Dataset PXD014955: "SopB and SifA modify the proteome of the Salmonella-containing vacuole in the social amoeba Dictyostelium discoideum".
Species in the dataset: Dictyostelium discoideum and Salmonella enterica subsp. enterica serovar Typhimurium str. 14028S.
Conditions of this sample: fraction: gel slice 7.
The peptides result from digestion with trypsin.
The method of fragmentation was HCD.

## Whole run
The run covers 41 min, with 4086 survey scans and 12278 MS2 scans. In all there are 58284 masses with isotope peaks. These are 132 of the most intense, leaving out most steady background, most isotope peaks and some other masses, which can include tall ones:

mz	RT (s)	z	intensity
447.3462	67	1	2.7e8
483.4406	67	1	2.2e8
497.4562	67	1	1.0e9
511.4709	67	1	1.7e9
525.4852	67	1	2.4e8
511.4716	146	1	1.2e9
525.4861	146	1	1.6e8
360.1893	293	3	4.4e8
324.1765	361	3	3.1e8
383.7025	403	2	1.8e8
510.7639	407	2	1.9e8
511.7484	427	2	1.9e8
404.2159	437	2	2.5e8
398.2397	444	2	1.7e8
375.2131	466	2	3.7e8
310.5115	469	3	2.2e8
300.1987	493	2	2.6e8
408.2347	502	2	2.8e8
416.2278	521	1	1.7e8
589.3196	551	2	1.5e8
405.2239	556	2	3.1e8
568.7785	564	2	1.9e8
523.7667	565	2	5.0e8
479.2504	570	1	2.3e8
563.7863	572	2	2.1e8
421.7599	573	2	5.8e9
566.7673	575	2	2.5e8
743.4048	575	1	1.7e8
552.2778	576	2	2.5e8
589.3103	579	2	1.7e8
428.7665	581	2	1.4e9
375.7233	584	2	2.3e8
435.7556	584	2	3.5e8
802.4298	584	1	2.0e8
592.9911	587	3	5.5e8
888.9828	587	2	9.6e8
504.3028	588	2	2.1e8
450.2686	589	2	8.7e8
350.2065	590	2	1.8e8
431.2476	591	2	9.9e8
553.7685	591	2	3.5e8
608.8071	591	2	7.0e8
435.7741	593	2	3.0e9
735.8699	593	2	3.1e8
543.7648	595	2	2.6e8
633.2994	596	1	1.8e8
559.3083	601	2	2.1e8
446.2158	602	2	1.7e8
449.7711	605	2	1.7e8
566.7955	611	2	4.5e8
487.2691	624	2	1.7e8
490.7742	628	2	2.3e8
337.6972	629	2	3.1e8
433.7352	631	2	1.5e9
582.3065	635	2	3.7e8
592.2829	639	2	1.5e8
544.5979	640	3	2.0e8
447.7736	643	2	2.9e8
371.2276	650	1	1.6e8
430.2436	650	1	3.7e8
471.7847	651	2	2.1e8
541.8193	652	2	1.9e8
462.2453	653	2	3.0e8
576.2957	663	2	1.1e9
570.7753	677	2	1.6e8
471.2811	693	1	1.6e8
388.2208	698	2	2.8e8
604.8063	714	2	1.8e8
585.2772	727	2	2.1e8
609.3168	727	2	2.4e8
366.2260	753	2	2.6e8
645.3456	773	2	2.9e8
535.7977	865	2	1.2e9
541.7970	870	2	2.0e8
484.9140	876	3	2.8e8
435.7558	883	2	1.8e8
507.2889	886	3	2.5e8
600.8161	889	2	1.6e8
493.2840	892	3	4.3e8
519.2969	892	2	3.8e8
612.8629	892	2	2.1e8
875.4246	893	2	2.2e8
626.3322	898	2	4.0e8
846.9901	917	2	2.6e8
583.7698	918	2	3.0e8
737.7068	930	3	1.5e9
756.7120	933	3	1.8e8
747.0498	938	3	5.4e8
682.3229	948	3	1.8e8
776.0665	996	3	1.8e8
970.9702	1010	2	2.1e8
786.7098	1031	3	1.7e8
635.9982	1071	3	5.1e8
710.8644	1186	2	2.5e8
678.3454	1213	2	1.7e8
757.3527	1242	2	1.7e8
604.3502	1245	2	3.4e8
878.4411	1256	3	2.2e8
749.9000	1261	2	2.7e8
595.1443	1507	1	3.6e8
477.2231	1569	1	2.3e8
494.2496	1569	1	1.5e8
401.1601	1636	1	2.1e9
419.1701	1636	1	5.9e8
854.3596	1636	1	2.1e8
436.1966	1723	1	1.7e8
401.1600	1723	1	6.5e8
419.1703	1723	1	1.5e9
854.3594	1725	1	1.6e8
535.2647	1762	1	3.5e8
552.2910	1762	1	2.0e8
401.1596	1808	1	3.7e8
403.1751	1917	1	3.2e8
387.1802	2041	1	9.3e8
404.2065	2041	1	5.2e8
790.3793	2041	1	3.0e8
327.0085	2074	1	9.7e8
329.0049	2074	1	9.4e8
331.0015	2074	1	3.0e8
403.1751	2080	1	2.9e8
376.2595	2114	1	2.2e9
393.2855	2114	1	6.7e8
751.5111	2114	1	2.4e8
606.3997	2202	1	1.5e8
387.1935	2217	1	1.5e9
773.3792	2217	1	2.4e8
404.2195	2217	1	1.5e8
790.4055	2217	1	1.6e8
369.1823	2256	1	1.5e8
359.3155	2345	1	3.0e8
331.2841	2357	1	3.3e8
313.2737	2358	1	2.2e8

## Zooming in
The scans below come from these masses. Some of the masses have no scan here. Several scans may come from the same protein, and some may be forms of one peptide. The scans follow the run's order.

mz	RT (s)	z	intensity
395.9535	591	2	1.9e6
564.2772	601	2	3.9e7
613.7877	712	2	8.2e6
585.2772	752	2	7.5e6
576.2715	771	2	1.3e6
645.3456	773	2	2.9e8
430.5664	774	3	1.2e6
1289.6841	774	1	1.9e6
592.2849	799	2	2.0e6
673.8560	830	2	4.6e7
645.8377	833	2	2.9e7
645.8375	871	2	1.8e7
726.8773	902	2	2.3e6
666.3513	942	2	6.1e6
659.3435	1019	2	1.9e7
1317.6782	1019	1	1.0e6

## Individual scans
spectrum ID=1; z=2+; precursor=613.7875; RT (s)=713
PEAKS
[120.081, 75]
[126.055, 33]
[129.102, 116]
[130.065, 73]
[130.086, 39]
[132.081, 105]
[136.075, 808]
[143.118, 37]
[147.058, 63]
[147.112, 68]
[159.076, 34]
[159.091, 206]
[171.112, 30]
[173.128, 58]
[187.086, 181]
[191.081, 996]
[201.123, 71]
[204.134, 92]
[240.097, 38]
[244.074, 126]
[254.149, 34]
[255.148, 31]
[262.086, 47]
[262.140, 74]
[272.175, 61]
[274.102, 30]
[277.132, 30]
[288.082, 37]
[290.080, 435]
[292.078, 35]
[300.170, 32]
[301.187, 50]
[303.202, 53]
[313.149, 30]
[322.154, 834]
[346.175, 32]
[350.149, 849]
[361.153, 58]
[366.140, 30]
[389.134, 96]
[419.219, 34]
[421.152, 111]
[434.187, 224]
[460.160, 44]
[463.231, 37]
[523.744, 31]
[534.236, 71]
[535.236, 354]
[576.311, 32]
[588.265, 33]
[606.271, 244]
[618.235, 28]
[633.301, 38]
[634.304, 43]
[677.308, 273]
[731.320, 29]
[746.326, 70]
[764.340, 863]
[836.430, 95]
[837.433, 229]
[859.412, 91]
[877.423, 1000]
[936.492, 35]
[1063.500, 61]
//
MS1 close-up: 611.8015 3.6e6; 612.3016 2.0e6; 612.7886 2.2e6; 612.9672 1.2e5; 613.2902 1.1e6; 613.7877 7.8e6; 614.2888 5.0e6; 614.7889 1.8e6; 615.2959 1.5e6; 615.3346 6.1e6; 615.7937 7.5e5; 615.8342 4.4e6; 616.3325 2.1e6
Possible peptides:
#1 YWLSAATD[+57.0215]DK: likely, 75%
Fragment annotation: [(129.102, "y1-H2O"), (130.086, "y1-NH3"), (136.075, "imm Y"), (147.112, "y1"), (159.076, "internal SA"), (159.091, "imm W"), (173.128, "internal LS-CO"), (201.123, "internal LS"), (262.140, "y2"), (272.175, "internal WL-CO"), (274.102, "internal TD[+57.0215]"), (288.082, "internal D[+57.0215]D"), (300.170, "internal WL"), (322.154, "a2"), (350.149, "b2"), (434.187, "y3"), (463.231, "b3"), (523.744, "y9-NH3(2+)"), (535.236, "y4"), (588.265, "y5-H2O"), (606.271, "y5"), (677.308, "y6"), (746.326, "y7-H2O"), (764.340, "y7"), (859.412, "y8-H2O"), (877.423, "y8"), (1063.500, "y9")]

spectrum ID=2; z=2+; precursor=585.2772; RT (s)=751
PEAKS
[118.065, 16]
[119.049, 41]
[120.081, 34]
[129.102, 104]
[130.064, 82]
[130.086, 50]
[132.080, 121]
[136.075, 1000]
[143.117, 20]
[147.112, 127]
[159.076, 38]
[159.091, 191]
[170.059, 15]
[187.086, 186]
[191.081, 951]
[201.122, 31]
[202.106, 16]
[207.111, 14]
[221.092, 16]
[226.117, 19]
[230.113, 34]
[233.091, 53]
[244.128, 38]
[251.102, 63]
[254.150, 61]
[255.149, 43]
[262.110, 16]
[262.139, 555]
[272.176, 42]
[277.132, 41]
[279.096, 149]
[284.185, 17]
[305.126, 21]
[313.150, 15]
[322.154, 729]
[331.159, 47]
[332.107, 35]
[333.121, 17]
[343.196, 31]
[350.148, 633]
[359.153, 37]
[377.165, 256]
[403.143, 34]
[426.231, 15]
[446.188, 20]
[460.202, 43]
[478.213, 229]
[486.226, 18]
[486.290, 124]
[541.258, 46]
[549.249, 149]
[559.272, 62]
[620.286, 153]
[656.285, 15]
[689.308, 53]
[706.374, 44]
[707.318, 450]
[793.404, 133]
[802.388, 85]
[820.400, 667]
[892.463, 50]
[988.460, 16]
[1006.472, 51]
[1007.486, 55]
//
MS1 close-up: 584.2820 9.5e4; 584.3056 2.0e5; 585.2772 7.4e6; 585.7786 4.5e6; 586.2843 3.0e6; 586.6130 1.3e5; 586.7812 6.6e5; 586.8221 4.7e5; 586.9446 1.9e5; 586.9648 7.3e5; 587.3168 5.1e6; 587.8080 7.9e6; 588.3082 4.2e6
Possible peptides:
#1 YWLSAATDDK: confident, 99%
Fragment annotation: [(129.102, "y1-H2O"), (130.086, "y1-NH3"), (136.075, "imm Y"), (147.112, "y1"), (159.076, "internal SA"), (159.091, "imm W"), (201.122, "internal LS"), (230.113, "internal SAA"), (244.128, "y2-H2O"), (262.139, "y2"), (322.154, "a2"), (331.159, "internal SAAT"), (332.107, "internal TDD"), (343.196, "internal LSAA"), (350.148, "b2"), (359.153, "y3-H2O"), (377.165, "y3"), (403.143, "internal ATDD"), (460.202, "y4-H2O"), (478.213, "y4"), (549.249, "y5"), (620.286, "y6"), (689.308, "y7-H2O"), (707.318, "y7"), (802.388, "y8-H2O"), (820.400, "y8"), (988.460, "y9-H2O"), (1006.472, "y9")]

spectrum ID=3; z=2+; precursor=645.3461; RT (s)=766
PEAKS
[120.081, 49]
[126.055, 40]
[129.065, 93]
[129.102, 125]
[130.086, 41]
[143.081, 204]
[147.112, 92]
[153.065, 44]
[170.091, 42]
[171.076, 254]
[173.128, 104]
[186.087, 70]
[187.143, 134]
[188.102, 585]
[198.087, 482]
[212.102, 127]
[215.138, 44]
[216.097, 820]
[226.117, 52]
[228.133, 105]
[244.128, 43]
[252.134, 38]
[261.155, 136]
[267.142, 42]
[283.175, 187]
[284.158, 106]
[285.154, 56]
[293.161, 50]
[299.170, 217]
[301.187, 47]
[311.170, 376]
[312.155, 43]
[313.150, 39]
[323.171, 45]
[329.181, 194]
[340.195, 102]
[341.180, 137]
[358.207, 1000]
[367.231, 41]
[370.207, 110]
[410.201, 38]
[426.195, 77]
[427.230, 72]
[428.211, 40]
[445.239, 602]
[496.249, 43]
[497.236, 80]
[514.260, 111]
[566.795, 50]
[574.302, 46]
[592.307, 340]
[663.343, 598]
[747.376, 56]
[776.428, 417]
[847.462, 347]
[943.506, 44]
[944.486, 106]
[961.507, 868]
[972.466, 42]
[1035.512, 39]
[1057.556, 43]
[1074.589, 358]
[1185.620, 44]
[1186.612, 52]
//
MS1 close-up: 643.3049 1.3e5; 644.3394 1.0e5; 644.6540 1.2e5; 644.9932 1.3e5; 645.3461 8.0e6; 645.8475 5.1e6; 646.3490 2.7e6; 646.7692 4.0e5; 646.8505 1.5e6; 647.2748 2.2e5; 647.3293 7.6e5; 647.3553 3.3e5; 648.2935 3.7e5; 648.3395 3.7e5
Possible peptides:
#1 NTINALAFSPNK: confident, 99%
Fragment annotation: [(120.081, "imm F"), (129.102, "y1-H2O"), (130.086, "y1-NH3"), (147.112, "y1"), (186.087, "internal NA"), (187.143, "internal TI-CO"), (188.102, "a2"), (198.087, "b2-H2O"), (212.102, "internal PN"), (215.138, "internal TI"), (216.097, "b2"), (228.133, "internal IN"), (244.128, "y2-NH3"), (261.155, "y2"), (299.170, "internal INA"), (301.187, "a3"), (311.170, "b3-H2O"), (312.155, "b3-NH3"), (323.171, "y6-H2O(2+)"), (329.181, "b3"), (340.195, "y3-H2O"), (341.180, "y3-NH3"), (358.207, "y3"), (370.207, "internal NALA"), (426.195, "b4-NH3"), (427.230, "y4-H2O"), (428.211, "y4-NH3"), (445.239, "y4"), (496.249, "b5-H2O"), (497.236, "b5-NH3"), (514.260, "b5"), (574.302, "y5-H2O"), (592.307, "y5"), (663.343, "y6"), (776.428, "y7"), (847.462, "y8"), (944.486, "y9-NH3"), (961.507, "y9"), (1057.556, "y10-NH3"), (1074.589, "y10")]

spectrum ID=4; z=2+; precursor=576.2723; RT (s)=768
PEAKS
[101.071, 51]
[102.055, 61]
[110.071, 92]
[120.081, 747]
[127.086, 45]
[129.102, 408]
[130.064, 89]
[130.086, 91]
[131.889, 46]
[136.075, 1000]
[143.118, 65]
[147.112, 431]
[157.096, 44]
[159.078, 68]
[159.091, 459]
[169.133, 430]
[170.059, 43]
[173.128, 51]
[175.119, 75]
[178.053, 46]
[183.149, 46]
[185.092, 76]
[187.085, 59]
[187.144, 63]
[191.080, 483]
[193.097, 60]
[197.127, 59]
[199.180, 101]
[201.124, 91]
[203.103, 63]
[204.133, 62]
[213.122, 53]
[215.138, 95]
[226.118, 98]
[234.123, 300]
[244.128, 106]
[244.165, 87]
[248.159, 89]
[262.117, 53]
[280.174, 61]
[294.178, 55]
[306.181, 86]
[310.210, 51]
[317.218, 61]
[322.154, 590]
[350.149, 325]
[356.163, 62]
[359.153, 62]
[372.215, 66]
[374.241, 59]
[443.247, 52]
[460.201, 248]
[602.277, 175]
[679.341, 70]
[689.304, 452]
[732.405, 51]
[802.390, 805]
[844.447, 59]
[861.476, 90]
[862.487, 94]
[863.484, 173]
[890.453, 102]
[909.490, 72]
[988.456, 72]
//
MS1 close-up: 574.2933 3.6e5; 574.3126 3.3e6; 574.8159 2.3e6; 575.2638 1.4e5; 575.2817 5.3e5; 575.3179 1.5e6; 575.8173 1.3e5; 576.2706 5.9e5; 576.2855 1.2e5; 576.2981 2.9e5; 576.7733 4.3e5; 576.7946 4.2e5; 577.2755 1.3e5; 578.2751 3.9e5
Compared with scan 2, this peptide measures about 18.01 Da lighter. Recurring here: that scan's b2 and y1. Moved by the same mass: that scan's y2 to 244.128, y3 to 359.153, y4 to 460.201, y6 to 602.277, y7 to 689.304.
Possible peptides:
#1 YWLSAATDD[-18.0106]K: probable, 85%
#2 YWLSAATD[-18.0106]DK: unlikely, 5%
These differ only in where the modification sits.
Fragment annotation for the leading candidate: [(129.102, "y1-H2O"), (130.086, "y1-NH3"), (136.075, "imm Y"), (147.112, "y1"), (159.091, "imm W"), (173.128, "internal LS-CO"), (201.124, "internal LS"), (226.118, "y2-H2O"), (244.128, "y2"), (322.154, "a2"), (350.149, "b2"), (359.153, "y3"), (460.201, "y4"), (602.277, "y6"), (689.304, "y7"), (802.390, "y8"), (988.456, "y9")]

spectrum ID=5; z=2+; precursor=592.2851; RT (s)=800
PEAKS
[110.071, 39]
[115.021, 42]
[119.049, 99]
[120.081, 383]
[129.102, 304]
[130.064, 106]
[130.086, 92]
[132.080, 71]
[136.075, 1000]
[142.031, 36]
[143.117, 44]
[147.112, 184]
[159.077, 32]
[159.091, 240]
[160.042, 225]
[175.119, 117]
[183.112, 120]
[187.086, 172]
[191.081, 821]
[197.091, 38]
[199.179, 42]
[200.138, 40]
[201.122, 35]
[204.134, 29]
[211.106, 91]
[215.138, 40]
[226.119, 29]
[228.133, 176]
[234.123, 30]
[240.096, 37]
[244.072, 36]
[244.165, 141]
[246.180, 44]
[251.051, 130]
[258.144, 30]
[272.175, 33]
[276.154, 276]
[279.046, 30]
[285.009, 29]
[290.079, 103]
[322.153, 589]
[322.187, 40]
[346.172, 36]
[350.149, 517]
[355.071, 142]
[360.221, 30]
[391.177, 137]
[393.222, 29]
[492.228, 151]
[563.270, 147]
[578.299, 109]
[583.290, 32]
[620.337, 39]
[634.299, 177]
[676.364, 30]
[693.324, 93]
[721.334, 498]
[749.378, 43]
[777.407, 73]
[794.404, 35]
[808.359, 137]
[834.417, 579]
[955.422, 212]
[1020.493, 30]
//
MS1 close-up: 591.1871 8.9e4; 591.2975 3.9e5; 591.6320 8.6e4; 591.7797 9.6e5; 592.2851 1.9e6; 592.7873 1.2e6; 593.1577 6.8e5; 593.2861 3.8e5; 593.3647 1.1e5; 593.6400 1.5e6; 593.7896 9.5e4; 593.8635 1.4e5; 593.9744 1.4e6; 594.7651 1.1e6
Possible peptides: unknown

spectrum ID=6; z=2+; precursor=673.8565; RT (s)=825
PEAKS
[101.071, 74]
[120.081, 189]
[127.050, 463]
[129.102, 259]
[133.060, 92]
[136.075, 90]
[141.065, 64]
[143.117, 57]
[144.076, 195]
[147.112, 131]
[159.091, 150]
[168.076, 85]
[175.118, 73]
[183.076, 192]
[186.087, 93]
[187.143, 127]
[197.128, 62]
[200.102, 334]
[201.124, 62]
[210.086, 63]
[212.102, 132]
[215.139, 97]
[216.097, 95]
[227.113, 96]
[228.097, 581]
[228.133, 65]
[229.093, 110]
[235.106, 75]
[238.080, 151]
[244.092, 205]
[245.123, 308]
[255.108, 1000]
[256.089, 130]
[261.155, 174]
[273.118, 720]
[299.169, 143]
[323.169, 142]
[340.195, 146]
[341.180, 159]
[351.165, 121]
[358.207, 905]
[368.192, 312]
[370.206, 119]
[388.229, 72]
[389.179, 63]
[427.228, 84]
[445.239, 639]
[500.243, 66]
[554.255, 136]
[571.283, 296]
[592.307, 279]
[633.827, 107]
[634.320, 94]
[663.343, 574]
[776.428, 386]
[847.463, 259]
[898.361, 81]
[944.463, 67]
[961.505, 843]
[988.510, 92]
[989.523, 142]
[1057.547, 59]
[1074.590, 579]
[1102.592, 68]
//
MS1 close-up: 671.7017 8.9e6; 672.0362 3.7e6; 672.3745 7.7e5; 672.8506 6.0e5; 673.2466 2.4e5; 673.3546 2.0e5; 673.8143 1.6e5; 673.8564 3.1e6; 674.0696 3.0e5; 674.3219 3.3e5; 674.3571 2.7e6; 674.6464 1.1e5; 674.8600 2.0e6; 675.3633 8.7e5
Against scan 3, this peptide measures about 57.02 Da heavier. The peaks in common include that scan's y3, y4, y5, y6, y7, y8, y9 and y10. Shifted by that mass: scan 3's b2 to 273.118, b5 to 571.283.
Possible peptides:
#1 [+57.0215]-NTINALAFSPNK: likely, 65%
Fragment annotation: [(120.081, "imm F"), (129.102, "y1-H2O"), (144.076, "a1"), (147.112, "y1"), (186.087, "internal NA"), (187.143, "internal TI-CO"), (197.128, "internal TI-H2O"), (212.102, "internal PN"), (215.139, "internal TI"), (228.133, "internal IN"), (235.106, "internal FS"), (245.123, "a2"), (255.108, "b2-H2O"), (256.089, "b2-NH3"), (261.155, "y2"), (273.118, "b2"), (299.169, "internal INA"), (323.169, "y6-H2O(2+)"), (340.195, "y3-H2O"), (341.180, "y3-NH3"), (358.207, "y3"), (368.192, "b3-H2O"), (370.206, "internal NALA"), (427.228, "y4-H2O"), (445.239, "y4"), (500.243, "b4"), (554.255, "b5-NH3"), (571.283, "b5"), (592.307, "y5"), (663.343, "y6"), (776.428, "y7"), (847.463, "y8"), (961.505, "y9"), (1074.590, "y10")]

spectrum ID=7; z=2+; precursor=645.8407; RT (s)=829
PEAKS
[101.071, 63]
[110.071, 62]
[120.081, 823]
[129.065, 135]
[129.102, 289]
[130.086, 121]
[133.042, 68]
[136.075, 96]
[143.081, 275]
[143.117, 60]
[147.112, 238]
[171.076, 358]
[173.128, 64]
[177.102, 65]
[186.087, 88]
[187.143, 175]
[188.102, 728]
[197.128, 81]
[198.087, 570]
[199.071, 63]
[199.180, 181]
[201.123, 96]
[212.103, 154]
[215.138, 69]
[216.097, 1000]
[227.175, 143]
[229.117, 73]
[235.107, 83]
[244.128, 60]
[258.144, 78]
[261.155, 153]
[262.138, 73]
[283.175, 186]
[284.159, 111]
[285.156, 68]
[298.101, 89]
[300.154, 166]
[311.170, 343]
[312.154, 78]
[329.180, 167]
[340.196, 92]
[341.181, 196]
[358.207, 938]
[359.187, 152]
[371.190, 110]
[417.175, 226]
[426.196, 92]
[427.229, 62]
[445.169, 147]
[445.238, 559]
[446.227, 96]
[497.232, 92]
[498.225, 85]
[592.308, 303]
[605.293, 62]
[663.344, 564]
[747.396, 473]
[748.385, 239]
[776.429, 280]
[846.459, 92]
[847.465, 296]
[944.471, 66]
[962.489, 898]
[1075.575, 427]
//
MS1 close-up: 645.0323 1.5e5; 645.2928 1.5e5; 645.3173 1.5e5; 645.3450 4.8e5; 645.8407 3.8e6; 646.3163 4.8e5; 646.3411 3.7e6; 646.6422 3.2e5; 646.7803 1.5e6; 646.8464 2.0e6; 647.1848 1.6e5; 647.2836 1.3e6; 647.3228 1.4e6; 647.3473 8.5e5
Against scan 3, the neutral mass is about 0.99 Da heavier. Recurring here: scan 3's y1, y2, y3, y4, y5, y6, y7 and y8. Moved by the same mass: scan 3's y9 to 962.489, y10 to 1075.575.
Possible peptides:
#1 NTIN[+0.9840]ALAFSPNK: confident, 99%
Fragment annotation: [(120.081, "imm F"), (129.102, "y1-H2O"), (130.086, "y1-NH3"), (147.112, "y1"), (187.143, "internal TI-CO"), (188.102, "a2"), (197.128, "internal TI-H2O"), (198.087, "b2-H2O"), (199.071, "b2-NH3"), (201.123, "internal IN[+0.9840]-CO"), (212.103, "internal PN"), (215.138, "internal TI"), (216.097, "b2"), (229.117, "internal IN[+0.9840]"), (235.107, "internal FS"), (244.128, "y2-NH3"), (261.155, "y2"), (300.154, "internal IN[+0.9840]A"), (311.170, "b3-H2O"), (312.154, "b3-NH3"), (329.180, "b3"), (340.196, "y3-H2O"), (341.181, "y3-NH3"), (358.207, "y3"), (371.190, "internal N[+0.9840]ALA"), (426.196, "b4-H2O"), (427.229, "y4-H2O"), (445.238, "y4"), (497.232, "b5-H2O"), (592.308, "y5"), (663.344, "y6"), (776.429, "y7"), (847.465, "y8"), (962.489, "y9"), (1075.575, "y10")]

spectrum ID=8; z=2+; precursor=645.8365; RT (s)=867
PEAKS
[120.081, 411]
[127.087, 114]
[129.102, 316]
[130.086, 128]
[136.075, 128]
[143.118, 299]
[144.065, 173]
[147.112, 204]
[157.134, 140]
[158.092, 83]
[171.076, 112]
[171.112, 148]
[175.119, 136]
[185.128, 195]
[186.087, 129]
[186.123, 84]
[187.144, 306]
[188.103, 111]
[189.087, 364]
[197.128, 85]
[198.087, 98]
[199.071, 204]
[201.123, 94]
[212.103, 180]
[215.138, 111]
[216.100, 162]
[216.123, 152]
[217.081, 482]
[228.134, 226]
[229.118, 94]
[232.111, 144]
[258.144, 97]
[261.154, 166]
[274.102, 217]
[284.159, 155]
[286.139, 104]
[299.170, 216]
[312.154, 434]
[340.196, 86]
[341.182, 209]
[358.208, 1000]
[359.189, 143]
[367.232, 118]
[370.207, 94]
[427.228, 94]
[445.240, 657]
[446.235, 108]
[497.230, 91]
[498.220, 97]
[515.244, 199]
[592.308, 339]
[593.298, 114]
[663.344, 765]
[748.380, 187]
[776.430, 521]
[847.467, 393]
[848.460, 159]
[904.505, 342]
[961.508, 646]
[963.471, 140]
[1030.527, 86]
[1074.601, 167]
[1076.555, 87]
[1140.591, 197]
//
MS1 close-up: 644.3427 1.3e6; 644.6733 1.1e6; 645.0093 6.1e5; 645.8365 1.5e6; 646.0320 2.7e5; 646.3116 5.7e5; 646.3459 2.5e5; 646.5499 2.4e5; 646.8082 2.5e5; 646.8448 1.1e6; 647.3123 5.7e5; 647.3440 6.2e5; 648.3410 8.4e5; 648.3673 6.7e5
Same precursor as scan 7. A modification may sit on another residue here, which would move the fragments between the two sites. The peaks in common include scan 7's y1, y2, y3, y4, y5, y6, y7 and y8.
Possible peptides:
#1 N[+0.9840]TINALAFSPNK: confident, 98%
Fragment annotation: [(120.081, "imm F"), (129.102, "y1-H2O"), (130.086, "y1-NH3"), (147.112, "y1"), (157.134, "internal AL-CO"), (158.092, "internal NA-CO"), (185.128, "internal AL"), (186.087, "internal NA"), (187.144, "internal TI-CO"), (189.087, "a2"), (197.128, "internal TI-H2O"), (199.071, "b2-H2O"), (212.103, "internal PN"), (215.138, "internal TI"), (217.081, "b2"), (228.134, "internal IN"), (261.154, "y2"), (299.170, "internal INA"), (312.154, "b3-H2O"), (340.196, "y3-H2O"), (341.182, "y3-NH3"), (358.208, "y3"), (370.207, "internal NALA"), (427.228, "y4-H2O"), (445.240, "y4"), (497.230, "b5-H2O"), (498.220, "b5-NH3"), (515.244, "b5"), (592.308, "y5"), (663.344, "y6"), (776.430, "y7"), (847.467, "y8"), (961.508, "y9"), (1030.527, "b10"), (1074.601, "y10")]

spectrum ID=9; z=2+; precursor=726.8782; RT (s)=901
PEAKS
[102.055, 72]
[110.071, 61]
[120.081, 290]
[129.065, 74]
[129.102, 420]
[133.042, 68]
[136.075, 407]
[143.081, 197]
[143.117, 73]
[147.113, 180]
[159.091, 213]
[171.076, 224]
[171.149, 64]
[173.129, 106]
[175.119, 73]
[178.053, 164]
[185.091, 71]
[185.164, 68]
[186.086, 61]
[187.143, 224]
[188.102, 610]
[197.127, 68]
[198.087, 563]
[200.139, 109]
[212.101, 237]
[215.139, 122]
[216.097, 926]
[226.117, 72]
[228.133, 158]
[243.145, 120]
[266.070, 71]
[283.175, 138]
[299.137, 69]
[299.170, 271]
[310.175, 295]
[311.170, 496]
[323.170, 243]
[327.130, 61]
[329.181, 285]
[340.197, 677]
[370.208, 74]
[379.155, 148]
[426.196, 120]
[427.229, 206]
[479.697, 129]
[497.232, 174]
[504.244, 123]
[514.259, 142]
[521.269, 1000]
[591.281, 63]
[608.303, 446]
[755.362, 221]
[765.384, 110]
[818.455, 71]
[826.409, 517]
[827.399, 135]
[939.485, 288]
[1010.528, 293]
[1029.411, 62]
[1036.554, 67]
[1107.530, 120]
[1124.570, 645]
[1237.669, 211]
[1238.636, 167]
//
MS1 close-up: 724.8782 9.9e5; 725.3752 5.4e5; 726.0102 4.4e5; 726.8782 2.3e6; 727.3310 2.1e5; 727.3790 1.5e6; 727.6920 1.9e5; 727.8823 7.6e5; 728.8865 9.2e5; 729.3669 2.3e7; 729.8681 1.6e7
Against scan 3, the neutral mass is about 163.06 Da heavier. The peaks in common include that scan's b2, b3 and b5. Moved by the same mass: scan 3's y1 to 310.175 (y2 here), y3 to 521.269 (y4 here), y4 to 608.303 (y5 here), y5 to 755.362 (y6 here), y6 to 826.409 (y7 here).
Possible peptides:
#1 NTINALAFSPNKY: confident, 99%
Fragment annotation: [(120.081, "imm F"), (136.075, "imm Y"), (185.091, "internal SP"), (186.086, "internal NA"), (187.143, "internal TI-CO"), (188.102, "a2"), (197.127, "internal TI-H2O"), (198.087, "b2-H2O"), (200.139, "internal IN-CO"), (212.101, "internal PN"), (215.139, "internal TI"), (216.097, "b2"), (228.133, "internal IN"), (243.145, "internal NK"), (299.170, "internal INA"), (310.175, "y2"), (311.170, "b3-H2O"), (329.181, "b3"), (340.197, "internal PNK"), (370.208, "internal NALA"), (426.196, "b4-NH3"), (427.229, "internal SPNK"), (497.232, "b5-NH3"), (504.244, "y4-NH3"), (514.259, "b5"), (521.269, "y4"), (591.281, "y5-NH3"), (608.303, "y5"), (755.362, "y6"), (826.409, "y7"), (939.485, "y8"), (1010.528, "y9"), (1107.530, "y10-NH3"), (1124.570, "y10")]

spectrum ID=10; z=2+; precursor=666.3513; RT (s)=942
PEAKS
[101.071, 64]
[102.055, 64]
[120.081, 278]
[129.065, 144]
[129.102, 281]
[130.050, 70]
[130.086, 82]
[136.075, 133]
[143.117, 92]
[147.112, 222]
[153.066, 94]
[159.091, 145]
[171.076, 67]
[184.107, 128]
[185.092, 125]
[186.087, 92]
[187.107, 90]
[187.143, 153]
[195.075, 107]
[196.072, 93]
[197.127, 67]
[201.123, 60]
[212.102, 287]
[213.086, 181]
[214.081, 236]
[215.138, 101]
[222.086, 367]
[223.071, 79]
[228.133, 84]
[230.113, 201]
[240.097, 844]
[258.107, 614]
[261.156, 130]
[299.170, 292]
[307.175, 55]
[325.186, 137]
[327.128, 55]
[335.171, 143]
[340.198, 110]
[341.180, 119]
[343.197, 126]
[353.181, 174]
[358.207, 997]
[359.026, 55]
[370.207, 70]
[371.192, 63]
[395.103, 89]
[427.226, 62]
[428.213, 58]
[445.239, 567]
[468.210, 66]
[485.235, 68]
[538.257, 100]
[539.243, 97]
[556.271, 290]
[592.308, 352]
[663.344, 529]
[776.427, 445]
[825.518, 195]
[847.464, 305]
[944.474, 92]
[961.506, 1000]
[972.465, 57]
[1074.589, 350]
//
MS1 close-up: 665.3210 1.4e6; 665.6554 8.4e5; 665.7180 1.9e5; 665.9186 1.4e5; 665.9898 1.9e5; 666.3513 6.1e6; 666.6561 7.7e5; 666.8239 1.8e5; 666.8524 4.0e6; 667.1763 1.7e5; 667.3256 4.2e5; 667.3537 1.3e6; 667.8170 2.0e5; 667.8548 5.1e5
Compared with scan 3, this peptide measures about 42.01 Da heavier. The peaks in common include that scan's y3, y4, y5, y6, y7, y8, y9 and y10. Shifted by that mass: that scan's b2 to 258.107, b3 to 371.192, b5 to 556.271.
Possible peptides:
#1 [+42.0106]-NTINALAFSPNK: likely, 65%
Fragment annotation: [(120.081, "imm F"), (129.065, "a1"), (129.102, "y1-H2O"), (130.086, "y1-NH3"), (147.112, "y1"), (184.107, "internal PN-CO"), (185.092, "internal SP"), (186.087, "internal NA"), (187.143, "internal TI-CO"), (197.127, "internal TI-H2O"), (212.102, "internal PN"), (215.138, "internal TI"), (228.133, "internal IN"), (230.113, "a2"), (240.097, "b2-H2O"), (258.107, "b2"), (261.156, "y2"), (299.170, "internal INA"), (340.198, "y3-H2O"), (341.180, "y3-NH3"), (343.197, "a3"), (353.181, "b3-H2O"), (358.207, "y3"), (370.207, "internal NALA"), (371.192, "b3"), (427.226, "y4-H2O"), (428.213, "y4-NH3"), (445.239, "y4"), (468.210, "b4-NH3"), (485.235, "b4"), (538.257, "b5-H2O"), (539.243, "b5-NH3"), (556.271, "b5"), (592.308, "y5"), (663.344, "y6"), (776.427, "y7"), (847.464, "y8"), (944.474, "y9-NH3"), (961.506, "y9"), (1074.589, "y10")]

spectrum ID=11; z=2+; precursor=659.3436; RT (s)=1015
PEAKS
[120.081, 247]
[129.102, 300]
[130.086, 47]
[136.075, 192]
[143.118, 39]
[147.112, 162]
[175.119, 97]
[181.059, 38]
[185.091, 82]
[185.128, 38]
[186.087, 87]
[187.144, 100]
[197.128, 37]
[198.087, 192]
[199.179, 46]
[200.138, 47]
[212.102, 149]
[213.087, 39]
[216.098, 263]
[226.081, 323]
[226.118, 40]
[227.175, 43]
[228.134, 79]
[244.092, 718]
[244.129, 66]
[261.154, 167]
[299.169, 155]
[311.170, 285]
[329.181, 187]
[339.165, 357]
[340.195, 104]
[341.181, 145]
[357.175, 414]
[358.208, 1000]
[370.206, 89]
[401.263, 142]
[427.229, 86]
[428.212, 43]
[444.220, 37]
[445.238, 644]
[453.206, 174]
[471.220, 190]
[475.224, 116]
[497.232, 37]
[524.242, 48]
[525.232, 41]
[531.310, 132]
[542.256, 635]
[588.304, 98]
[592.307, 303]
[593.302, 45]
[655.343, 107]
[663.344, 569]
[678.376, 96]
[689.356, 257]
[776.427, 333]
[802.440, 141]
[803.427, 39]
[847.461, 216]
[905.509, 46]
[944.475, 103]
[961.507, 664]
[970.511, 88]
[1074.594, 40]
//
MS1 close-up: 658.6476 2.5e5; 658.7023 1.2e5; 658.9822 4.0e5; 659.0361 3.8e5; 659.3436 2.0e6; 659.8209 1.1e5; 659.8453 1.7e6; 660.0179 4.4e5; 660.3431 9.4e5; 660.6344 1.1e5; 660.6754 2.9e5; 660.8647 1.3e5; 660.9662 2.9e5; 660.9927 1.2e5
Relative to scan 3, this peptide measures about 28.00 Da heavier. Shared peaks include that scan's y3, y4, y5, y6, y7, y8, y9 and y10. Shifted by that mass: scan 3's b2 to 244.092, b3 to 357.175, b5 to 542.256.
Possible peptides:
#1 [+27.9949]-NTINALAFSPNK: probable, 90%
Fragment annotation: [(120.081, "imm F"), (129.102, "y1-H2O"), (130.086, "y1-NH3"), (147.112, "y1"), (185.091, "internal SP"), (185.128, "internal AL"), (186.087, "internal NA"), (200.138, "internal IN-CO"), (212.102, "internal PN"), (216.098, "a2"), (226.081, "b2-H2O"), (228.134, "internal IN"), (244.092, "b2"), (244.129, "y2-NH3"), (261.154, "y2"), (299.169, "internal INA"), (329.181, "a3"), (339.165, "b3-H2O"), (340.195, "y3-H2O"), (341.181, "y3-NH3"), (357.175, "b3"), (358.208, "y3"), (370.206, "internal NALA"), (427.229, "y4-H2O"), (428.212, "y4-NH3"), (445.238, "y4"), (453.206, "b4-H2O"), (471.220, "b4"), (524.242, "b5-H2O"), (525.232, "b5-NH3"), (542.256, "b5"), (592.307, "y5"), (655.343, "b6"), (663.344, "y6"), (776.427, "y7"), (847.461, "y8"), (944.475, "y9-NH3"), (961.507, "y9"), (1074.594, "y10")]

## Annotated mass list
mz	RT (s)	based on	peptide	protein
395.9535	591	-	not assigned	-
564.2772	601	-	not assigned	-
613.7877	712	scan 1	YWLSAATD[+57.0215]DK (uncertain)	gpbB, if the peptide is right
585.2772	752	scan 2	YWLSAATDDK	gpbB
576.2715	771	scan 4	YWLSAATDD[-18.0106]K (site uncertain)	gpbB
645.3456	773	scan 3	NTINALAFSPNK	gpbB
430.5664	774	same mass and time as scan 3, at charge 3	NTINALAFSPNK	gpbB
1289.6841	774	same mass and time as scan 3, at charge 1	NTINALAFSPNK	gpbB
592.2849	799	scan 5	not assigned	-
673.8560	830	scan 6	[+57.0215]-NTINALAFSPNK (uncertain)	gpbB, if the peptide is right
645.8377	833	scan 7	NTIN[+0.9840]ALAFSPNK	gpbB
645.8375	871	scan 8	N[+0.9840]TINALAFSPNK	gpbB
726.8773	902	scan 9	NTINALAFSPNKY	gpbB
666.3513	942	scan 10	[+42.0106]-NTINALAFSPNK (uncertain)	gpbB, if the peptide is right
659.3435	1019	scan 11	[+27.9949]-NTINALAFSPNK	gpbB
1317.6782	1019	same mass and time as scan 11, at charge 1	[+27.9949]-NTINALAFSPNK	gpbB

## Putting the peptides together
- Scans 2, 3, 4, 7, 8, 9 and 11: 3 peptides of Small ribosomal subunit protein RACK1 (gpbB, P46800). These scans cover residues 240-261 of its 329 residues. Scans 1, 6 and 10 may belong here too.